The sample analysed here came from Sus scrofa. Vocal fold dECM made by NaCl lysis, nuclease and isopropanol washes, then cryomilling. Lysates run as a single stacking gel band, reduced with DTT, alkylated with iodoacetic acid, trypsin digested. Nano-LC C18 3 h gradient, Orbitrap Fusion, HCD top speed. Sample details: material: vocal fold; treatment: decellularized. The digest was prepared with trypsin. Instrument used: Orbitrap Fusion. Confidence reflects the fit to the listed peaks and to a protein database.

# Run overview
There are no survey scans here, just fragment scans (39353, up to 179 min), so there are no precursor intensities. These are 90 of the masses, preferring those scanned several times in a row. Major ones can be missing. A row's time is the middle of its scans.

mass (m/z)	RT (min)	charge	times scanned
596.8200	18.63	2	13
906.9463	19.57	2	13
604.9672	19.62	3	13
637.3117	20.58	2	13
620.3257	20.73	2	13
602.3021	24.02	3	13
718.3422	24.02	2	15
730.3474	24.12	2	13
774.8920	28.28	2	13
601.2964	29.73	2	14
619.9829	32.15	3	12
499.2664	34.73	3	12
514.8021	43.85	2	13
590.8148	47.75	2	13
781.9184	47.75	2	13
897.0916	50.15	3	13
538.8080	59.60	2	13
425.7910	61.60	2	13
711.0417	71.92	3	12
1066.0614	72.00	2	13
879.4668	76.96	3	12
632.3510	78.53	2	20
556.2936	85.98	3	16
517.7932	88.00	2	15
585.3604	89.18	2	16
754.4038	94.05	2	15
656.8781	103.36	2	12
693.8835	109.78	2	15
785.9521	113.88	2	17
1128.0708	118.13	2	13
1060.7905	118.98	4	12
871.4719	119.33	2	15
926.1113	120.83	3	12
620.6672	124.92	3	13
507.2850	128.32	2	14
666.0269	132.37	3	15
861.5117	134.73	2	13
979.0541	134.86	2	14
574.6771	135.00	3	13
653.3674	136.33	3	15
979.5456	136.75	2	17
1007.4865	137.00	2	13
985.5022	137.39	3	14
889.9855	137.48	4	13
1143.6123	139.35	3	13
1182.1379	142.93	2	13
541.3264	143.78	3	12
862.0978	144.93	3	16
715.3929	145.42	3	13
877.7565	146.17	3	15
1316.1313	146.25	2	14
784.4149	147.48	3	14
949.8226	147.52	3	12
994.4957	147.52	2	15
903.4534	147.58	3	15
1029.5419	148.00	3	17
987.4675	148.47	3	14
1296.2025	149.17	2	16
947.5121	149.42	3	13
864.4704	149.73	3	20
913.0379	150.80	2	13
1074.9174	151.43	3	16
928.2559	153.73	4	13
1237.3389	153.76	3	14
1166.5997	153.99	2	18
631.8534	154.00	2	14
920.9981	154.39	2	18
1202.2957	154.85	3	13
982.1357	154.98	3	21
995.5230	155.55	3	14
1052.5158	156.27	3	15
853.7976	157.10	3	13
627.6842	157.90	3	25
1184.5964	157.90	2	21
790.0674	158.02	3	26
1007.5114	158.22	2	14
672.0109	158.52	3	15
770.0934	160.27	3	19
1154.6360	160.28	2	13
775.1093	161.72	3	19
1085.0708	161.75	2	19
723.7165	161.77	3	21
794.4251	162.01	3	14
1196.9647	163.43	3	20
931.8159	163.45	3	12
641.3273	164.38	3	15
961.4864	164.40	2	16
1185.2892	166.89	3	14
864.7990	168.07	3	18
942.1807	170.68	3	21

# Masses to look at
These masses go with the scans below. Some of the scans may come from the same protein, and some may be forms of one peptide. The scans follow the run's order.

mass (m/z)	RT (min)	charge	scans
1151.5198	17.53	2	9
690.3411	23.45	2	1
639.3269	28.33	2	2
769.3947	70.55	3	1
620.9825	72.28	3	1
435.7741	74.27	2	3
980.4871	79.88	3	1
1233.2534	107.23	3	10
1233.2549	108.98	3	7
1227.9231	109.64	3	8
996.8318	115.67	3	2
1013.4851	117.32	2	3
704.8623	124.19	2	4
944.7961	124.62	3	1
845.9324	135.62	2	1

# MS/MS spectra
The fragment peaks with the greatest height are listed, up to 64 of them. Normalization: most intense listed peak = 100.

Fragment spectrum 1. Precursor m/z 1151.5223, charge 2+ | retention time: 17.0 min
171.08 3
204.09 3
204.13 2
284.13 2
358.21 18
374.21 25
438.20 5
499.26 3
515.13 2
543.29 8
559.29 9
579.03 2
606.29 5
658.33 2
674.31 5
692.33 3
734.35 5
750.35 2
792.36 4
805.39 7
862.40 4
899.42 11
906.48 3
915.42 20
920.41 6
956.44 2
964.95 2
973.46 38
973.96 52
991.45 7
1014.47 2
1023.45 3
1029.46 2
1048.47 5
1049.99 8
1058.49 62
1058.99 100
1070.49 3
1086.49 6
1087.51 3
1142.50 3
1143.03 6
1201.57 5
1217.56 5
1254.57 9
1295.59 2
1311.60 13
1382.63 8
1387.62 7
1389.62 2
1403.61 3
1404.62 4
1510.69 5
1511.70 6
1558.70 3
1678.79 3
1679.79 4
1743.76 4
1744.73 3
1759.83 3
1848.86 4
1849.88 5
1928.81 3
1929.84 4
Matched peaks: no assignments
Peptide: not identified

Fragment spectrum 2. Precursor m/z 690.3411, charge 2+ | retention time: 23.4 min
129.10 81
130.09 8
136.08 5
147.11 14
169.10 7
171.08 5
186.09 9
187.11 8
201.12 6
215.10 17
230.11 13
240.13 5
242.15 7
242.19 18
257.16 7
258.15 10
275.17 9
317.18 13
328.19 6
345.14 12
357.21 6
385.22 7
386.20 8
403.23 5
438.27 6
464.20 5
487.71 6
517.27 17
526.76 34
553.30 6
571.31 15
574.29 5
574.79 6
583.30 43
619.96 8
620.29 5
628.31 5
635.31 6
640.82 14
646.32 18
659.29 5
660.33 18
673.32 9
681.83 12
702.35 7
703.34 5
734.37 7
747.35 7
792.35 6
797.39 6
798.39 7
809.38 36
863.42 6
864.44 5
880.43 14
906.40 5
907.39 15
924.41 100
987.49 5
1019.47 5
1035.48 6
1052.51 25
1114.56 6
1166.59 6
Matched peaks: {"y1-H2O": 129.10, "y1-NH3": 130.09, "imm Y": 136.08, "y1": 147.11, "a2": 187.11, "b2": 215.10, "int LK": 242.19, "y2-H2O": 257.16, "y2-NH3": 258.15, "y2": 275.17, "b3": 328.19, "int DLK": 357.21, "y3-H2O": 385.22, "y3-NH3": 386.20, "y3": 403.23, "b4-H2O": 438.27, "y4": 517.27, "y8^2+": 526.76, "b5-H2O": 553.30, "b5": 571.31, "y9-H2O^2+": 574.29, "y9-NH3^2+": 574.79, "y9^2+": 583.30, "y5-H2O": 628.31, "y10^2+": 640.82, "y5": 646.32, "precursor-NH3^2+": 681.83, "b6": 734.37, "y6-NH3": 792.35, "y6": 809.38, "b7": 863.42, "y7-H2O": 906.40, "y7-NH3": 907.39, "y7": 924.41, "y8-NH3": 1035.48, "y8": 1052.51}
Peptide: VDLKDYENQQK
ID confidence: 99%
Source protein: Fibrinogen alpha chain (A0A8D1JIP8)

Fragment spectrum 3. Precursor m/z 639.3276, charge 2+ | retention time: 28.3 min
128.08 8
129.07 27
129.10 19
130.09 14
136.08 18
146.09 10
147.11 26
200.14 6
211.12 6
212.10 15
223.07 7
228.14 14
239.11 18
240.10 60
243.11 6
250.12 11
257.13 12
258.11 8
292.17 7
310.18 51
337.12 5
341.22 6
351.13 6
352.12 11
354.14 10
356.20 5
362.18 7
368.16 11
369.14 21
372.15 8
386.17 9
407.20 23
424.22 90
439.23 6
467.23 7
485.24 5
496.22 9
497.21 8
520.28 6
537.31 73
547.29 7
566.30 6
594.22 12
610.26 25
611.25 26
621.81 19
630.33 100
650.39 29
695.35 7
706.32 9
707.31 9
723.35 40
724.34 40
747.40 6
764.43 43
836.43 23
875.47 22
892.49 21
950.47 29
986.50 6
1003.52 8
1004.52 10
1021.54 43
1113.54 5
Matched peaks: {"y1-H2O": 129.10, "y1-NH3": 130.09, "imm Y": 136.08, "y1": 147.11, "int NI-CO": 200.14, "int NI": 228.14, "b2-H2O": 239.11, "b2-NH3": 240.10, "int QN": 243.11, "b2": 257.13, "int QE": 258.11, "y2-H2O": 292.17, "y2": 310.18, "int NII": 341.22, "int EQN-H2O": 354.14, "int QNI": 356.20, "b3-H2O": 368.16, "b3-NH3": 369.14, "int EQN": 372.15, "b3": 386.17, "y3-NH3": 407.20, "y3": 424.22, "int EQNI": 485.24, "b4-H2O": 496.22, "y4-NH3": 520.28, "y4": 537.31, "y9-H2O^2+": 566.30, "b5-H2O": 610.26, "b5-NH3": 611.25, "precursor-H2O^2+": 630.33, "y5": 650.39, "b6-H2O": 723.35, "b6-NH3": 724.34, "y6-NH3": 747.40, "y6": 764.43, "b7-H2O": 836.43, "y7-NH3": 875.47, "y7": 892.49, "b8-H2O": 950.47, "y8-H2O": 1003.52, "y8-NH3": 1004.52, "y8": 1021.54, "b9-H2O": 1113.54}
Peptide: QQEQNIINYK
ID confidence: 99%
Source protein: Alpha-actinin-3 (A0A4X1TK61)

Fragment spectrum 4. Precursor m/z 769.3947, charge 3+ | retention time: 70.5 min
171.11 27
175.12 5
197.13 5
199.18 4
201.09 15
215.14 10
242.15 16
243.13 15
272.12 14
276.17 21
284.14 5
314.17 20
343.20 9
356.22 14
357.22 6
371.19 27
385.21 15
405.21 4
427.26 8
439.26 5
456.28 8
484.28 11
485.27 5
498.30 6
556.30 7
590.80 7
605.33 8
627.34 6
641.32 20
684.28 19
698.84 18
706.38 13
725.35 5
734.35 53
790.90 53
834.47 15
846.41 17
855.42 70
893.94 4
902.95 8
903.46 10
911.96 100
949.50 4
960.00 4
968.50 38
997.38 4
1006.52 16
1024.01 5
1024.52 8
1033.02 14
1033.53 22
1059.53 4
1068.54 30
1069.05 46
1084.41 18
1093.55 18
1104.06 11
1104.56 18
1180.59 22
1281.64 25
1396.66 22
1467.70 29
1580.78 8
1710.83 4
Matched peaks: {"b2": 171.11, "y1": 175.12, "int AE": 201.09, "int EI-CO": 215.14, "b3": 242.15, "int EI": 243.13, "int AAE": 272.12, "y2": 276.17, "int AEI": 314.17, "a4": 343.20, "int EIL": 356.22, "b4": 371.19, "int AAEI": 385.21, "y3": 405.21, "int AEIL": 427.26, "a5": 456.28, "b5": 484.28, "y11^2+": 590.80, "y5": 605.33, "y12^2+": 641.32, "y13^2+": 698.84, "y6": 706.38, "y14-H2O^2+": 725.35, "y14^2+": 734.35, "y15^2+": 790.90, "y7": 834.47, "y16-H2O^2+": 846.41, "y16^2+": 855.42, "y17-H2O^2+": 902.95, "y17-H2O^2+ iso1": 903.46, "y17^2+": 911.96, "y8": 949.50, "y18^2+": 968.50, "y9": 1006.52, "y19-H2O^2+": 1024.01, "y19-NH3^2+": 1024.52, "y19^2+": 1033.02, "y19^2+ iso1": 1033.53, "y20-H2O^2+": 1059.53, "y20^2+": 1068.54, "y20^2+ iso1": 1069.05, "y10": 1093.55, "y21^2+": 1104.06, "y21^2+ iso1": 1104.56, "y11": 1180.59, "y12": 1281.64, "y13": 1396.66, "y14": 1467.70, "y15": 1580.78}
Peptide: VAAEILEIADTSSGDKTSLETR
ID confidence: 99%
Source protein: Annexin (A0A8D1I912)

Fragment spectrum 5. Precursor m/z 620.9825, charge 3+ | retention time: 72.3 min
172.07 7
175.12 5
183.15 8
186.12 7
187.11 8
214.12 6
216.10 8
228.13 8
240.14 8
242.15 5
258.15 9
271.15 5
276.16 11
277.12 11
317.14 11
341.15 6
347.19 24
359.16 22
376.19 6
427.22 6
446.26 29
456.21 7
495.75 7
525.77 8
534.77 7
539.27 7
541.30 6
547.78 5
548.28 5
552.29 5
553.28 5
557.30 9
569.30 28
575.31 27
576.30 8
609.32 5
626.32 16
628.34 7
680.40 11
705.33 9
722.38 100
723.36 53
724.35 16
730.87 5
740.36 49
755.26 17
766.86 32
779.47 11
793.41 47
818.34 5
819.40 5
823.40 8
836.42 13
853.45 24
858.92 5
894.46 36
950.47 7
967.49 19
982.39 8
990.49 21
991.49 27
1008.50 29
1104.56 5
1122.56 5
Matched peaks: {"int GN": 172.07, "int NT": 216.10, "int NL": 228.13, "y2-H2O": 258.15, "y2": 276.16, "int FE": 277.12, "b3-H2O": 341.15, "y3": 347.19, "b3": 359.16, "int FEV": 376.19, "b8^2+": 427.22, "y4": 446.26, "b4": 456.21, "y9-H2O^2+": 495.75, "b10-H2O^2+": 525.77, "b10^2+": 534.77, "a5": 541.30, "y5-H2O": 557.30, "b5": 569.30, "y5": 575.31, "y11-H2O^2+": 609.32, "b6": 626.32, "y6": 722.38, "b7": 740.36, "y7": 793.41, "b8-NH3": 836.42, "b8": 853.45, "y8": 894.46, "b9-NH3": 950.47, "b9": 967.49, "y9-H2O": 990.49, "y9-NH3": 991.49, "y9": 1008.50, "y10-NH3": 1104.56, "b11-NH3": 1122.56}
Peptide: KDDPIGNLNTAFEVAEK
ID confidence: 99%
Source protein: Alpha-actinin-3 (A0A4X1TK61)

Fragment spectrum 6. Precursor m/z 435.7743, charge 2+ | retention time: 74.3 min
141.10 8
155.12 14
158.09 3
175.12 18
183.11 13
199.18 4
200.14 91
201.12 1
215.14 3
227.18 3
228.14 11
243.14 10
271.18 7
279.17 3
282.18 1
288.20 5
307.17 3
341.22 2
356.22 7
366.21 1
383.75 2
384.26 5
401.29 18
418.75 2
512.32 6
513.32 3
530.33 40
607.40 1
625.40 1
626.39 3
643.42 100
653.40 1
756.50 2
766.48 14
Matched peaks: {"y1-NH3": 158.09, "y1": 175.12, "int II-CO": 199.18, "a2": 200.14, "int IE-CO": 215.14, "int II": 227.18, "b2": 228.14, "int IE": 243.14, "y2-NH3": 271.18, "y2": 288.20, "b3": 341.22, "int IIE": 356.22, "y3-NH3": 384.26, "y3": 401.29, "y4-H2O": 512.32, "y4": 530.33, "y5-H2O": 625.40, "y5-NH3": 626.39, "y5": 643.42, "y6": 756.50}
Peptide: NIIELLR
ID confidence: 98%
Source protein: Fibrinogen alpha chain (A0A8D1JIP8)

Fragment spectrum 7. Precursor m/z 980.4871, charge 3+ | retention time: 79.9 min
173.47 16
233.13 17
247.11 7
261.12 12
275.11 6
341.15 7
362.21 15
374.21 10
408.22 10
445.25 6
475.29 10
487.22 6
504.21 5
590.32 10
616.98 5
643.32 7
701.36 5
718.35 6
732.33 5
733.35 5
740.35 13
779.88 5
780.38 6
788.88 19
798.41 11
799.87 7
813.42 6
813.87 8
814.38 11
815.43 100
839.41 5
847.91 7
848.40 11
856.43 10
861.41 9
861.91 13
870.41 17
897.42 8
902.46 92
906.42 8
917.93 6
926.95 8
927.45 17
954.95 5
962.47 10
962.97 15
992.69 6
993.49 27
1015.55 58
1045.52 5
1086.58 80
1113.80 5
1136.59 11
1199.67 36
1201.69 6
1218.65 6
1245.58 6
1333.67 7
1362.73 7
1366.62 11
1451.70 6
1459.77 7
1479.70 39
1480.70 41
Matched peaks: {"int PY-CO": 233.13, "a2": 247.11, "int PY": 261.12, "b2": 275.11, "int PQD": 341.15, "y3": 362.21, "int PYI": 374.21, "y7^2+": 408.22, "int PYIA": 445.25, "y4": 475.29, "int PSSTN": 487.22, "b4": 504.21, "y5": 590.32, "y6-NH3": 701.36, "b13^2+": 740.35, "b14-H2O^2+": 779.88, "b14-H2O^2+ iso1": 780.38, "b14^2+": 788.88, "y7-NH3": 798.41, "y7": 815.43, "b15-H2O^2+": 861.41, "b15-NH3^2+": 861.91, "b15^2+": 870.41, "y8": 902.46, "b16^2+": 926.95, "b16^2+ iso1": 927.45, "b17^2+": 962.47, "b17^2+ iso1": 962.97, "b8": 993.49, "y9": 1015.55, "y10": 1086.58, "y21^2+": 1136.59, "y11": 1199.67, "y12": 1362.73, "a13": 1451.70, "y13": 1459.77, "b13": 1479.70, "b13 iso1": 1480.70}
Peptide: IC[Carboxymethyl]QTYGLRPSSTNPYIALSPQDINTK with an M+1 precursor
ID confidence: 90%
Source protein: Alpha-actinin-3 (A0A4X1TK61)

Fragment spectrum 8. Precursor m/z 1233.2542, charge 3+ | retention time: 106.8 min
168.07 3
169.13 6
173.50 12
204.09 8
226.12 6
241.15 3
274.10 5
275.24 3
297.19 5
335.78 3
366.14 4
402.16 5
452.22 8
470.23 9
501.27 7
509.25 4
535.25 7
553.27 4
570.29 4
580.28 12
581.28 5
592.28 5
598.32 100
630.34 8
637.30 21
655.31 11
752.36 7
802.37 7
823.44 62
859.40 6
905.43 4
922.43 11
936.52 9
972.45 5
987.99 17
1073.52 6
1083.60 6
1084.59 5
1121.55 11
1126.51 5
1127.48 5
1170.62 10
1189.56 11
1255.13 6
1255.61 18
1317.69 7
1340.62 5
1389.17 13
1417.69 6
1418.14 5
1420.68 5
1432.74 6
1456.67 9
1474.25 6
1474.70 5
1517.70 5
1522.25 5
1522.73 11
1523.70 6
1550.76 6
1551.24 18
Matched peaks: {"int PQ": 226.12, "b3": 274.10, "b5": 402.16, "int PPQE": 452.22, "y4": 501.27, "b7-H2O": 580.28, "y5": 598.32, "b8-H2O": 637.30, "b8": 655.31, "b9": 752.36, "y7": 823.44, "b11": 922.43, "y8": 936.52, "y18^2+": 987.99, "y9": 1083.60, "y21^2+": 1121.55, "y10": 1170.62, "b14": 1189.56, "y11": 1317.69, "y12": 1432.74, "b17": 1456.67, "y30^2+": 1522.25, "y31^2+": 1550.76}
Peptide: TGDAGPVGPP[Oxidation]GPP[Oxidation]GP[Oxidation]PGP[Oxidation]PGPPSGGFDFSFLPQPPQEK
ID confidence: 10%
Alternatives: TGDAGPVGPP[Oxidation]GP[Oxidation]PGPP[Oxidation]GP[Oxidation]PGPPSGGFDFSFLPQPPQEK, 10%; TGDAGPVGPP[Oxidation]GP[Oxidation]PGP[Oxidation]PGPP[Oxidation]GPPSGGFDFSFLPQPPQEK, 10%
Positional isomers that this scan does not fully resolve.
Source protein: Collagen type I alpha 1 chain (COL1A1, A0A8D1NJM6), if the peptide is right

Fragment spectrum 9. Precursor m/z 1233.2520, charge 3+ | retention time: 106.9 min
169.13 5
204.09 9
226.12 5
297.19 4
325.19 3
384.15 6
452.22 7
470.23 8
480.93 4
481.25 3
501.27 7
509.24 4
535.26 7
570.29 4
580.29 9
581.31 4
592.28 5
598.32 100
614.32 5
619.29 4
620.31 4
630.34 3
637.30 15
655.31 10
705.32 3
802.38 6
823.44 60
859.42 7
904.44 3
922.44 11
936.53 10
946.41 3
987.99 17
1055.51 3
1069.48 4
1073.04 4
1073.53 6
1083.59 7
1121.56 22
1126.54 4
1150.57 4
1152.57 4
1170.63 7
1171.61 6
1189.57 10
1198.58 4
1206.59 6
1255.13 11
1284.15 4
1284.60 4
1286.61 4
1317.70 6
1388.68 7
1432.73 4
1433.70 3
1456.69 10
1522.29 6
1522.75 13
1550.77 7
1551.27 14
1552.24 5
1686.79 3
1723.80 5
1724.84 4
Matched peaks: {"int PQ": 226.12, "int AGPV": 325.19, "b5-H2O": 384.15, "int PPQE": 452.22, "y4": 501.27, "int P[Oxidation]GPPSG": 509.24, "int PP[Oxidation]GP[Oxidation]PG": 535.26, "y5-NH3": 581.31, "y5": 598.32, "b8-H2O": 637.30, "b8": 655.31, "y7": 823.44, "b11-H2O": 904.44, "b11": 922.44, "y8": 936.53, "y18^2+": 987.99, "y20^2+": 1073.04, "y9": 1083.59, "y21^2+": 1121.56, "y10": 1170.63, "b14": 1189.57, "y23^2+": 1206.59, "y24^2+": 1255.13, "b15": 1286.61, "y11": 1317.70, "y27^2+": 1388.68, "y12": 1432.73, "b17": 1456.69, "y31^2+": 1550.77, "y31^2+ iso1": 1551.27, "b20": 1723.80}
Peptide: TGDAGPVGPP[Oxidation]GP[Oxidation]PGPP[Oxidation]GPP[Oxidation]GPPSGGFDFSFLPQPPQEK
ID confidence: 20%
Alternatives: TGDAGPVGP[Oxidation]PGPP[Oxidation]GPP[Oxidation]GPP[Oxidation]GPPSGGFDFSFLPQPPQEK, 20%
Positional isomers that this scan does not fully resolve.
Source protein: Collagen type I alpha 1 chain (COL1A1, A0A8D1NJM6), if the peptide is right

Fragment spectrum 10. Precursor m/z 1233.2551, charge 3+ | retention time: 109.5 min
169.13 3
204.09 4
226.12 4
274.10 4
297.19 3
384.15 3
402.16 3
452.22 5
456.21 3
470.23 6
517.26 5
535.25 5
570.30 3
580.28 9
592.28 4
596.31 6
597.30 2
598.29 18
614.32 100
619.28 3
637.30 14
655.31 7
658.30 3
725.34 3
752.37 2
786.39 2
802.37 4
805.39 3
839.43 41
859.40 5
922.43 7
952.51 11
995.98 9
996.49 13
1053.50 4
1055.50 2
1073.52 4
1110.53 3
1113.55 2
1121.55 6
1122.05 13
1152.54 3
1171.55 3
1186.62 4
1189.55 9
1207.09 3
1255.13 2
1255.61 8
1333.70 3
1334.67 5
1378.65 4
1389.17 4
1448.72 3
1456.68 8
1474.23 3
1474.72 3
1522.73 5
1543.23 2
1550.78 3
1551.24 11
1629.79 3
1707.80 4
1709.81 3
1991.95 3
Matched peaks: {"int PQ": 226.12, "b3": 274.10, "b5-H2O": 384.15, "b5": 402.16, "y4": 517.26, "int PP[Oxidation]GPP[Oxidation]G": 535.25, "a7": 570.30, "b7-H2O": 580.28, "y5-H2O": 596.31, "y5-NH3": 597.30, "b7": 598.29, "y5": 614.32, "b8-H2O": 637.30, "b8": 655.31, "y6-NH3": 725.34, "b9": 752.37, "y7": 839.43, "b11": 922.43, "y8": 952.51, "y18^2+": 995.98, "y18^2+ iso1": 996.49, "y21^2+": 1121.55, "y21^2+ iso1": 1122.05, "b14-H2O": 1171.55, "y10": 1186.62, "b14": 1189.55, "y11": 1333.70, "y12": 1448.72, "b17": 1456.68, "b20": 1707.80, "y15": 1709.81}
Peptide: TGDAGPVGPP[Oxidation]GPP[Oxidation]GP[Oxidation]PGPPGPPSGGFDFSFLPQPP[Oxidation]QEK
ID confidence: 20%
Alternatives: TGDAGPVGPP[Oxidation]GP[Oxidation]PGPP[Oxidation]GPPGPPSGGFDFSFLPQPP[Oxidation]QEK, 20%
Positional isomers that this scan does not fully resolve.
Source protein: Collagen type I alpha 1 chain (COL1A1, A0A8D1NJM6), if the peptide is right

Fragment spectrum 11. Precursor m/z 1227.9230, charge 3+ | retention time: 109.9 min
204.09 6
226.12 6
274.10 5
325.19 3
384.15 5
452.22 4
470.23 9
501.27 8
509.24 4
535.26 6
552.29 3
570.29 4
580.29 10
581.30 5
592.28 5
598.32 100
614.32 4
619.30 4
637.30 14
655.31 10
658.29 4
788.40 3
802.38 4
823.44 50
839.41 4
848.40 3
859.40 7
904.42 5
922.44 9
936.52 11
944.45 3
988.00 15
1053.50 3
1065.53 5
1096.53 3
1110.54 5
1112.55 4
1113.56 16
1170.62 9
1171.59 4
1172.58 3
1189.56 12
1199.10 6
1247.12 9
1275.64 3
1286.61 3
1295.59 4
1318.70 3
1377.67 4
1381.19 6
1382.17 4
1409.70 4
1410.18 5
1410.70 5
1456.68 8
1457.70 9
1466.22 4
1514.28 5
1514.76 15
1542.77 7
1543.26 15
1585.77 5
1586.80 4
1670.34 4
Matched peaks: {"int PQ": 226.12, "b3": 274.10, "int AGPV": 325.19, "b5-H2O": 384.15, "int PPQE": 452.22, "y4": 501.27, "int PP[Oxidation]GP[Oxidation]PG": 535.26, "b7-H2O": 580.29, "y5-NH3": 581.30, "y5": 598.32, "b8-H2O": 637.30, "b8": 655.31, "y7": 823.44, "b11-H2O": 904.42, "b11": 922.44, "y8": 936.52, "y18^2+": 988.00, "y21^2+": 1113.56, "y10": 1170.62, "b14": 1189.56, "y24^2+": 1247.12, "y25^2+": 1275.64, "b15": 1286.61, "b17": 1456.68, "b17 iso1": 1457.70, "y31^2+": 1542.77, "y31^2+ iso1": 1543.26}
Peptide: TGDAGPVGPP[Oxidation]GP[Oxidation]PGPP[Oxidation]GPPGPPSGGFDFSFLPQPPQEK
ID confidence: 20%
Alternatives: TGDAGPVGP[Oxidation]PGPP[Oxidation]GPP[Oxidation]GPPGPPSGGFDFSFLPQPPQEK, 20%
Positional isomers that this scan does not fully resolve.
Source protein: Collagen type I alpha 1 chain (COL1A1, A0A8D1NJM6), if the peptide is right

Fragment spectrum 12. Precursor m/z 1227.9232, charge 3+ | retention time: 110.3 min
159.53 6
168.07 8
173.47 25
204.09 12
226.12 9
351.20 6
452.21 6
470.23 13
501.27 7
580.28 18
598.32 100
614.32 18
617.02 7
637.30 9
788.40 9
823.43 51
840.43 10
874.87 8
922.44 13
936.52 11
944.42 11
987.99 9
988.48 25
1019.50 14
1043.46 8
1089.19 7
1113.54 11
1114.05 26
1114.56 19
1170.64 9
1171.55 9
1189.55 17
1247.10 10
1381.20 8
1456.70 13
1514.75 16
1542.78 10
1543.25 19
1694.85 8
Matched peaks: {"int PQ": 226.12, "y4": 501.27, "b7-H2O": 580.28, "y5": 598.32, "b8-H2O": 637.30, "y7": 823.43, "b11": 922.44, "y8": 936.52, "y18^2+": 987.99, "b12": 1019.50, "y21^2+": 1113.54, "y21^2+ iso1": 1114.05, "b14-H2O": 1171.55, "b14": 1189.55, "y24^2+": 1247.10, "y29-H2O^2+": 1456.70}
Peptide: TGDAGPVGPP[Oxidation]GPP[Oxidation]GP[Oxidation]PGPPGPPSGGFDFSFLPQPPQEK
ID confidence: 35%
Source protein: Collagen type I alpha 1 chain (COL1A1, A0A8D1NJM6), if the peptide is right

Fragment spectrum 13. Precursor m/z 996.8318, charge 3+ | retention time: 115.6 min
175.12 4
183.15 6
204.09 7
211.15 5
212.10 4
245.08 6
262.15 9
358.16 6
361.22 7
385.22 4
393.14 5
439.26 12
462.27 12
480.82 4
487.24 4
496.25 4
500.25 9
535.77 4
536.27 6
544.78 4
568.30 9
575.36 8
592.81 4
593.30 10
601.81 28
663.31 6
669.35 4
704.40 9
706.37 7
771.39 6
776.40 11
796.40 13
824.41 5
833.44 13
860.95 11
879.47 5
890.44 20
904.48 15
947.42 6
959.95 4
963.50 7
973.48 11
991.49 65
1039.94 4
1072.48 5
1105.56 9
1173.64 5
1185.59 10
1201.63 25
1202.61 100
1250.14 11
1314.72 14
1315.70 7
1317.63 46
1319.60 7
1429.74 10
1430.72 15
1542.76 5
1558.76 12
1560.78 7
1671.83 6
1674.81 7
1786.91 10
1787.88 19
Matched peaks: {"y1": 175.12, "int PL-CO": 183.15, "int PL": 211.15, "int PN": 212.10, "int DE": 245.08, "y2": 262.15, "int LDE": 358.16, "y3": 361.22, "b3": 385.22, "int PLLD": 439.26, "y4": 462.27, "b8-H2O^2+": 487.24, "b8^2+": 496.25, "b4": 500.25, "b9-H2O^2+": 535.77, "b9-NH3^2+": 536.27, "b9^2+": 544.78, "int PLLDE": 568.30, "y5": 575.36, "b10-NH3^2+": 592.81, "y11-NH3^2+": 593.30, "y11^2+": 601.81, "b5": 663.31, "y6": 704.40, "b12-H2O^2+": 706.37, "b13-NH3^2+": 771.39, "b6": 776.40, "y7": 833.44, "b7": 890.44, "y8": 904.48, "a8": 963.50, "b8-H2O": 973.48, "b8": 991.49, "y10": 1105.56, "a10": 1173.64, "y11-NH3": 1185.59, "b10": 1201.63, "y11": 1202.61, "b11": 1314.72, "y12": 1317.63, "b12": 1429.74, "y13": 1430.72, "y14-NH3": 1542.76, "b13": 1558.76, "y15": 1674.81, "b15": 1786.91, "y16": 1787.88}
Peptide: RLDDYLNTPLLDEIDPNSAEELTVSR
ID confidence: 90%
Alternatives: RLDDYLNTPLLDEIDPSNAEELTVSR, 5%
The peaks leave doubt about the order of one residue pair.
Source protein: Chloride intracellular channel protein (CLIC2, A0A8W4FPB8)

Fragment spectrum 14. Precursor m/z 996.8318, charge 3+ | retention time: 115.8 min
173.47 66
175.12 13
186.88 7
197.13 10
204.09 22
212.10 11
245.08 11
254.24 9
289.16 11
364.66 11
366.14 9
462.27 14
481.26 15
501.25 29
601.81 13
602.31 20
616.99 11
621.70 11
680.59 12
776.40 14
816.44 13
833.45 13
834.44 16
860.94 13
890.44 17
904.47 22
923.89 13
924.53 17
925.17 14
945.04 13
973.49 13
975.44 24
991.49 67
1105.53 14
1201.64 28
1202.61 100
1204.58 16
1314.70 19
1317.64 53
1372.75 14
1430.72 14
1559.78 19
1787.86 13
Same precursor as scan 13 and at about the same time. Recurring here: scan 13's y4, y7, y8, y11, y11^2+, y12, y13 and y16.
Matched peaks: {"y1": 175.12, "int PN": 212.10, "int DE": 245.08, "y4": 462.27, "y11^2+": 601.81, "b6": 776.40, "y7": 833.45, "b7": 890.44, "y8": 904.47, "y9-H2O": 973.49, "b8": 991.49, "y10": 1105.53, "b10": 1201.64, "y11": 1202.61, "b11": 1314.70, "y12": 1317.64, "y13": 1430.72, "y14": 1559.78, "y16": 1787.86}
Peptide: RLDDYLNTPLLDEIDPNSAEELTVSR
ID confidence: 99%
Source protein: Chloride intracellular channel protein (CLIC2, A0A8W4FPB8)

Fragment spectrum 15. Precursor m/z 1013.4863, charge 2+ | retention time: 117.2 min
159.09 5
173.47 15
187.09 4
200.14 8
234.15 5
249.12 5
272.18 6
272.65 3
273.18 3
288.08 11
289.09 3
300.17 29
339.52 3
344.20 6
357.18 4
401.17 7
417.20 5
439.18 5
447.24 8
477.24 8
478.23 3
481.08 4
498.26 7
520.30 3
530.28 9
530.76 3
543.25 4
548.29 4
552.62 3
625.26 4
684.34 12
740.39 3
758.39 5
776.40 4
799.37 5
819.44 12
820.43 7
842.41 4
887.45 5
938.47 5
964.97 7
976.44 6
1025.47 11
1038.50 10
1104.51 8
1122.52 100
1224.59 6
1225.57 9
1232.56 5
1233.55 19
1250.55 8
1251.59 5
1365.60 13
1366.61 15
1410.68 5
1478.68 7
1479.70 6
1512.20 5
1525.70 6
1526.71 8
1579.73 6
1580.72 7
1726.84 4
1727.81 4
Matched peaks: {"imm W": 159.09, "y2": 234.15, "int FT": 249.12, "a2": 272.18, "b2": 300.17, "int LDQ": 357.18, "int PPED": 439.18, "b3": 447.24, "y4": 498.26, "b4-H2O": 530.28, "b4": 548.29, "int PPEDW": 625.26, "y5": 684.34, "b6-H2O": 758.39, "b6": 776.40, "y6": 799.37, "y8": 1025.47, "y9-H2O": 1104.51, "y9": 1122.52, "y10-H2O": 1232.56, "y10-NH3": 1233.55, "y10": 1250.55, "y11": 1365.60, "y12": 1478.68, "y13": 1579.73, "y13 iso1": 1580.72}
Peptide: LWFTLDQPPEDWTYSK
ID confidence: 99%
Source protein: cytochrome-b5 reductase (A0A8D0WV32)

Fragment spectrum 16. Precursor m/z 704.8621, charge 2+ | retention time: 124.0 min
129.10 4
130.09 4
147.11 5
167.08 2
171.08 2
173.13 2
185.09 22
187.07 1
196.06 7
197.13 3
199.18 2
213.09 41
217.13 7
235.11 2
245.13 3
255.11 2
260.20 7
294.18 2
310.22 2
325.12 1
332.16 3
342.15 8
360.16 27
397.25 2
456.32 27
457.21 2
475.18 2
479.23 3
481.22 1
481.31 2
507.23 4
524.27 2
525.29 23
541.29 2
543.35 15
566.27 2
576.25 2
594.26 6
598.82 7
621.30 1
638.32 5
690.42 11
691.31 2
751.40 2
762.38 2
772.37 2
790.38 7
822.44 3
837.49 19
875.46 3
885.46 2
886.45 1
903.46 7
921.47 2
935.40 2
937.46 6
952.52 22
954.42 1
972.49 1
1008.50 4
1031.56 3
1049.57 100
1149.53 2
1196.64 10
Matched peaks: {"y1-H2O": 129.10, "y1-NH3": 130.09, "y1": 147.11, "a2": 185.09, "int PV": 197.13, "b2": 213.09, "int PF-CO": 217.13, "int FS": 235.11, "int PF": 245.13, "y2": 260.20, "int PVL": 310.22, "a3": 332.16, "b3-H2O": 342.15, "b3": 360.16, "int SPVL": 397.25, "y4": 456.32, "b4": 457.21, "int FFSP": 479.23, "int FPDF": 507.23, "y9^2+": 525.29, "y5": 543.35, "int PDFFS": 594.26, "y10^2+": 598.82, "y6": 690.42, "int PDFFSP": 691.31, "y7": 837.49, "b8-H2O": 935.40, "y8": 952.52, "y9-H2O": 1031.56, "y9": 1049.57, "b10": 1149.53, "y10": 1196.64}
Peptide: DPFPDFFSPVLK
ID confidence: 99%
Source protein: Fibrinogen alpha chain (A0A8D1JIP8)

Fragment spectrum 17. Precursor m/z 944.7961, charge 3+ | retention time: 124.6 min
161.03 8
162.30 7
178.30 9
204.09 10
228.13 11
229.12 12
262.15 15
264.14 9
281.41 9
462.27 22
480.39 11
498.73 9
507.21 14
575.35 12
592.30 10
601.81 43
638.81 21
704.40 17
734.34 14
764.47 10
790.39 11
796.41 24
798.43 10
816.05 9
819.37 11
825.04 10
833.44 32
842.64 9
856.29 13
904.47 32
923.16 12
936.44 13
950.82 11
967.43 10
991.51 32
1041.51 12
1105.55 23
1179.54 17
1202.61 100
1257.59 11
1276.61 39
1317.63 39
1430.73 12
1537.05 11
Compared with scan 13, this peptide measures about 156.11 Da lighter. Recurring here: that scan's y6, y7, y8, y10, y11, y11^2+, y12 and y13. Moved by the same mass: that scan's b3 to 229.12 (b2 here), b5 to 507.21 (b4 here), b7 to 734.34 (b6 here).
Matched peaks: {"b2": 229.12, "y2": 262.15, "y4": 462.27, "b4": 507.21, "y5": 575.35, "y11^2+": 601.81, "y6": 704.40, "b6": 734.34, "y7": 833.44, "y8": 904.47, "y9": 991.51, "y10": 1105.55, "y11": 1202.61, "y12": 1317.63, "y13": 1430.73}
Peptide: LDDYLNTPLLDEIDPNSAEELTVSR
ID confidence: 99%
Source protein: Chloride intracellular channel protein (CLIC2, A0A8W4FPB8)

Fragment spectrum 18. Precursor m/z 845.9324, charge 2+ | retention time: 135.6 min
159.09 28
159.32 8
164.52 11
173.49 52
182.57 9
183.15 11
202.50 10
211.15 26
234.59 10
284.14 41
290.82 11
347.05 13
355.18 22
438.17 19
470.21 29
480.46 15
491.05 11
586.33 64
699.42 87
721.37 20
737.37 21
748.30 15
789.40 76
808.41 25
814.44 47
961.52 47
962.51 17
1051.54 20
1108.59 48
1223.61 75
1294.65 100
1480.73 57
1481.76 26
Matched peaks: {"imm W": 159.09, "a2": 183.15, "b2": 211.15, "int PW": 284.14, "int PWA": 355.18, "int PWAD": 470.21, "y5": 586.33, "y6": 699.42, "y13^2+": 789.40, "y7": 814.44, "y8": 961.52, "y9": 1108.59, "y10": 1223.61, "y11": 1294.65, "y12": 1480.73}
Peptide: IPWADFFDLPSLNR
ID confidence: 99%
Source protein: GDP-fucose protein O-fucosyltransferase 2 (A0A8D1NNG7)

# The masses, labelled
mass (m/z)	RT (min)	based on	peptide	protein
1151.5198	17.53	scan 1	unknown	-
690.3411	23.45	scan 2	VDLKDYENQQK	Fibrinogen alpha chain (A0A8D1JIP8)
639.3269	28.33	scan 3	QQEQNIINYK	Alpha-actinin-3 (A0A4X1TK61)
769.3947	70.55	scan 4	VAAEILEIADTSSGDKTSLETR	Annexin (A0A8D1I912)
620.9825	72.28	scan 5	KDDPIGNLNTAFEVAEK	Alpha-actinin-3 (A0A4X1TK61)
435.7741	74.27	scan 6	NIIELLR	Fibrinogen alpha chain (A0A8D1JIP8)
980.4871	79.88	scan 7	IC[Carboxymethyl]QTYGLRPSSTNPYIALSPQDINTK with an M+1 precursor	Alpha-actinin-3 (A0A4X1TK61)
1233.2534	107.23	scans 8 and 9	TGDAGPVGPP[Oxidation]GP[Oxidation]PGPP[Oxidation]GPP[Oxidation]GPPSGGFDFSFLPQPPQEK (only a guess)	COL1A1, if the peptide is right
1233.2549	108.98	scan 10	TGDAGPVGPP[Oxidation]GPP[Oxidation]GP[Oxidation]PGPPGPPSGGFDFSFLPQPP[Oxidation]QEK (only a guess)	COL1A1, if the peptide is right
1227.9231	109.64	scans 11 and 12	TGDAGPVGPP[Oxidation]GPP[Oxidation]GP[Oxidation]PGPPGPPSGGFDFSFLPQPPQEK (only a guess)	COL1A1, if the peptide is right
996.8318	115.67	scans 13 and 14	RLDDYLNTPLLDEIDPNSAEELTVSR	CLIC2
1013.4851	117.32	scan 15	LWFTLDQPPEDWTYSK	cytochrome-b5 reductase (A0A8D0WV32)
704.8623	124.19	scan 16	DPFPDFFSPVLK	Fibrinogen alpha chain (A0A8D1JIP8)
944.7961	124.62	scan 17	LDDYLNTPLLDEIDPNSAEELTVSR	CLIC2
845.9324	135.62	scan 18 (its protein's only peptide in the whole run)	IPWADFFDLPSLNR	GDP-fucose protein O-fucosyltransferase 2 (A0A8D1NNG7) (rests on one peptide)

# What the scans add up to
- Scans 2, 6 and 16: 3 peptides of Fibrinogen alpha chain (A0A8D1JIP8). These scans cover residues 109-115, 193-203 and 589-600 of its 923 residues.
- Scans 3, 5 and 7: 3 peptides of Alpha-actinin-3 (A0A4X1TK61). These scans cover residues 213-229, 593-618 and 688-697 of its 902 residues.
- Scans 13, 14 and 17: 2 peptides of Chloride intracellular channel protein (CLIC2, A0A8W4FPB8). These scans cover residues 173-198 of its 275 residues.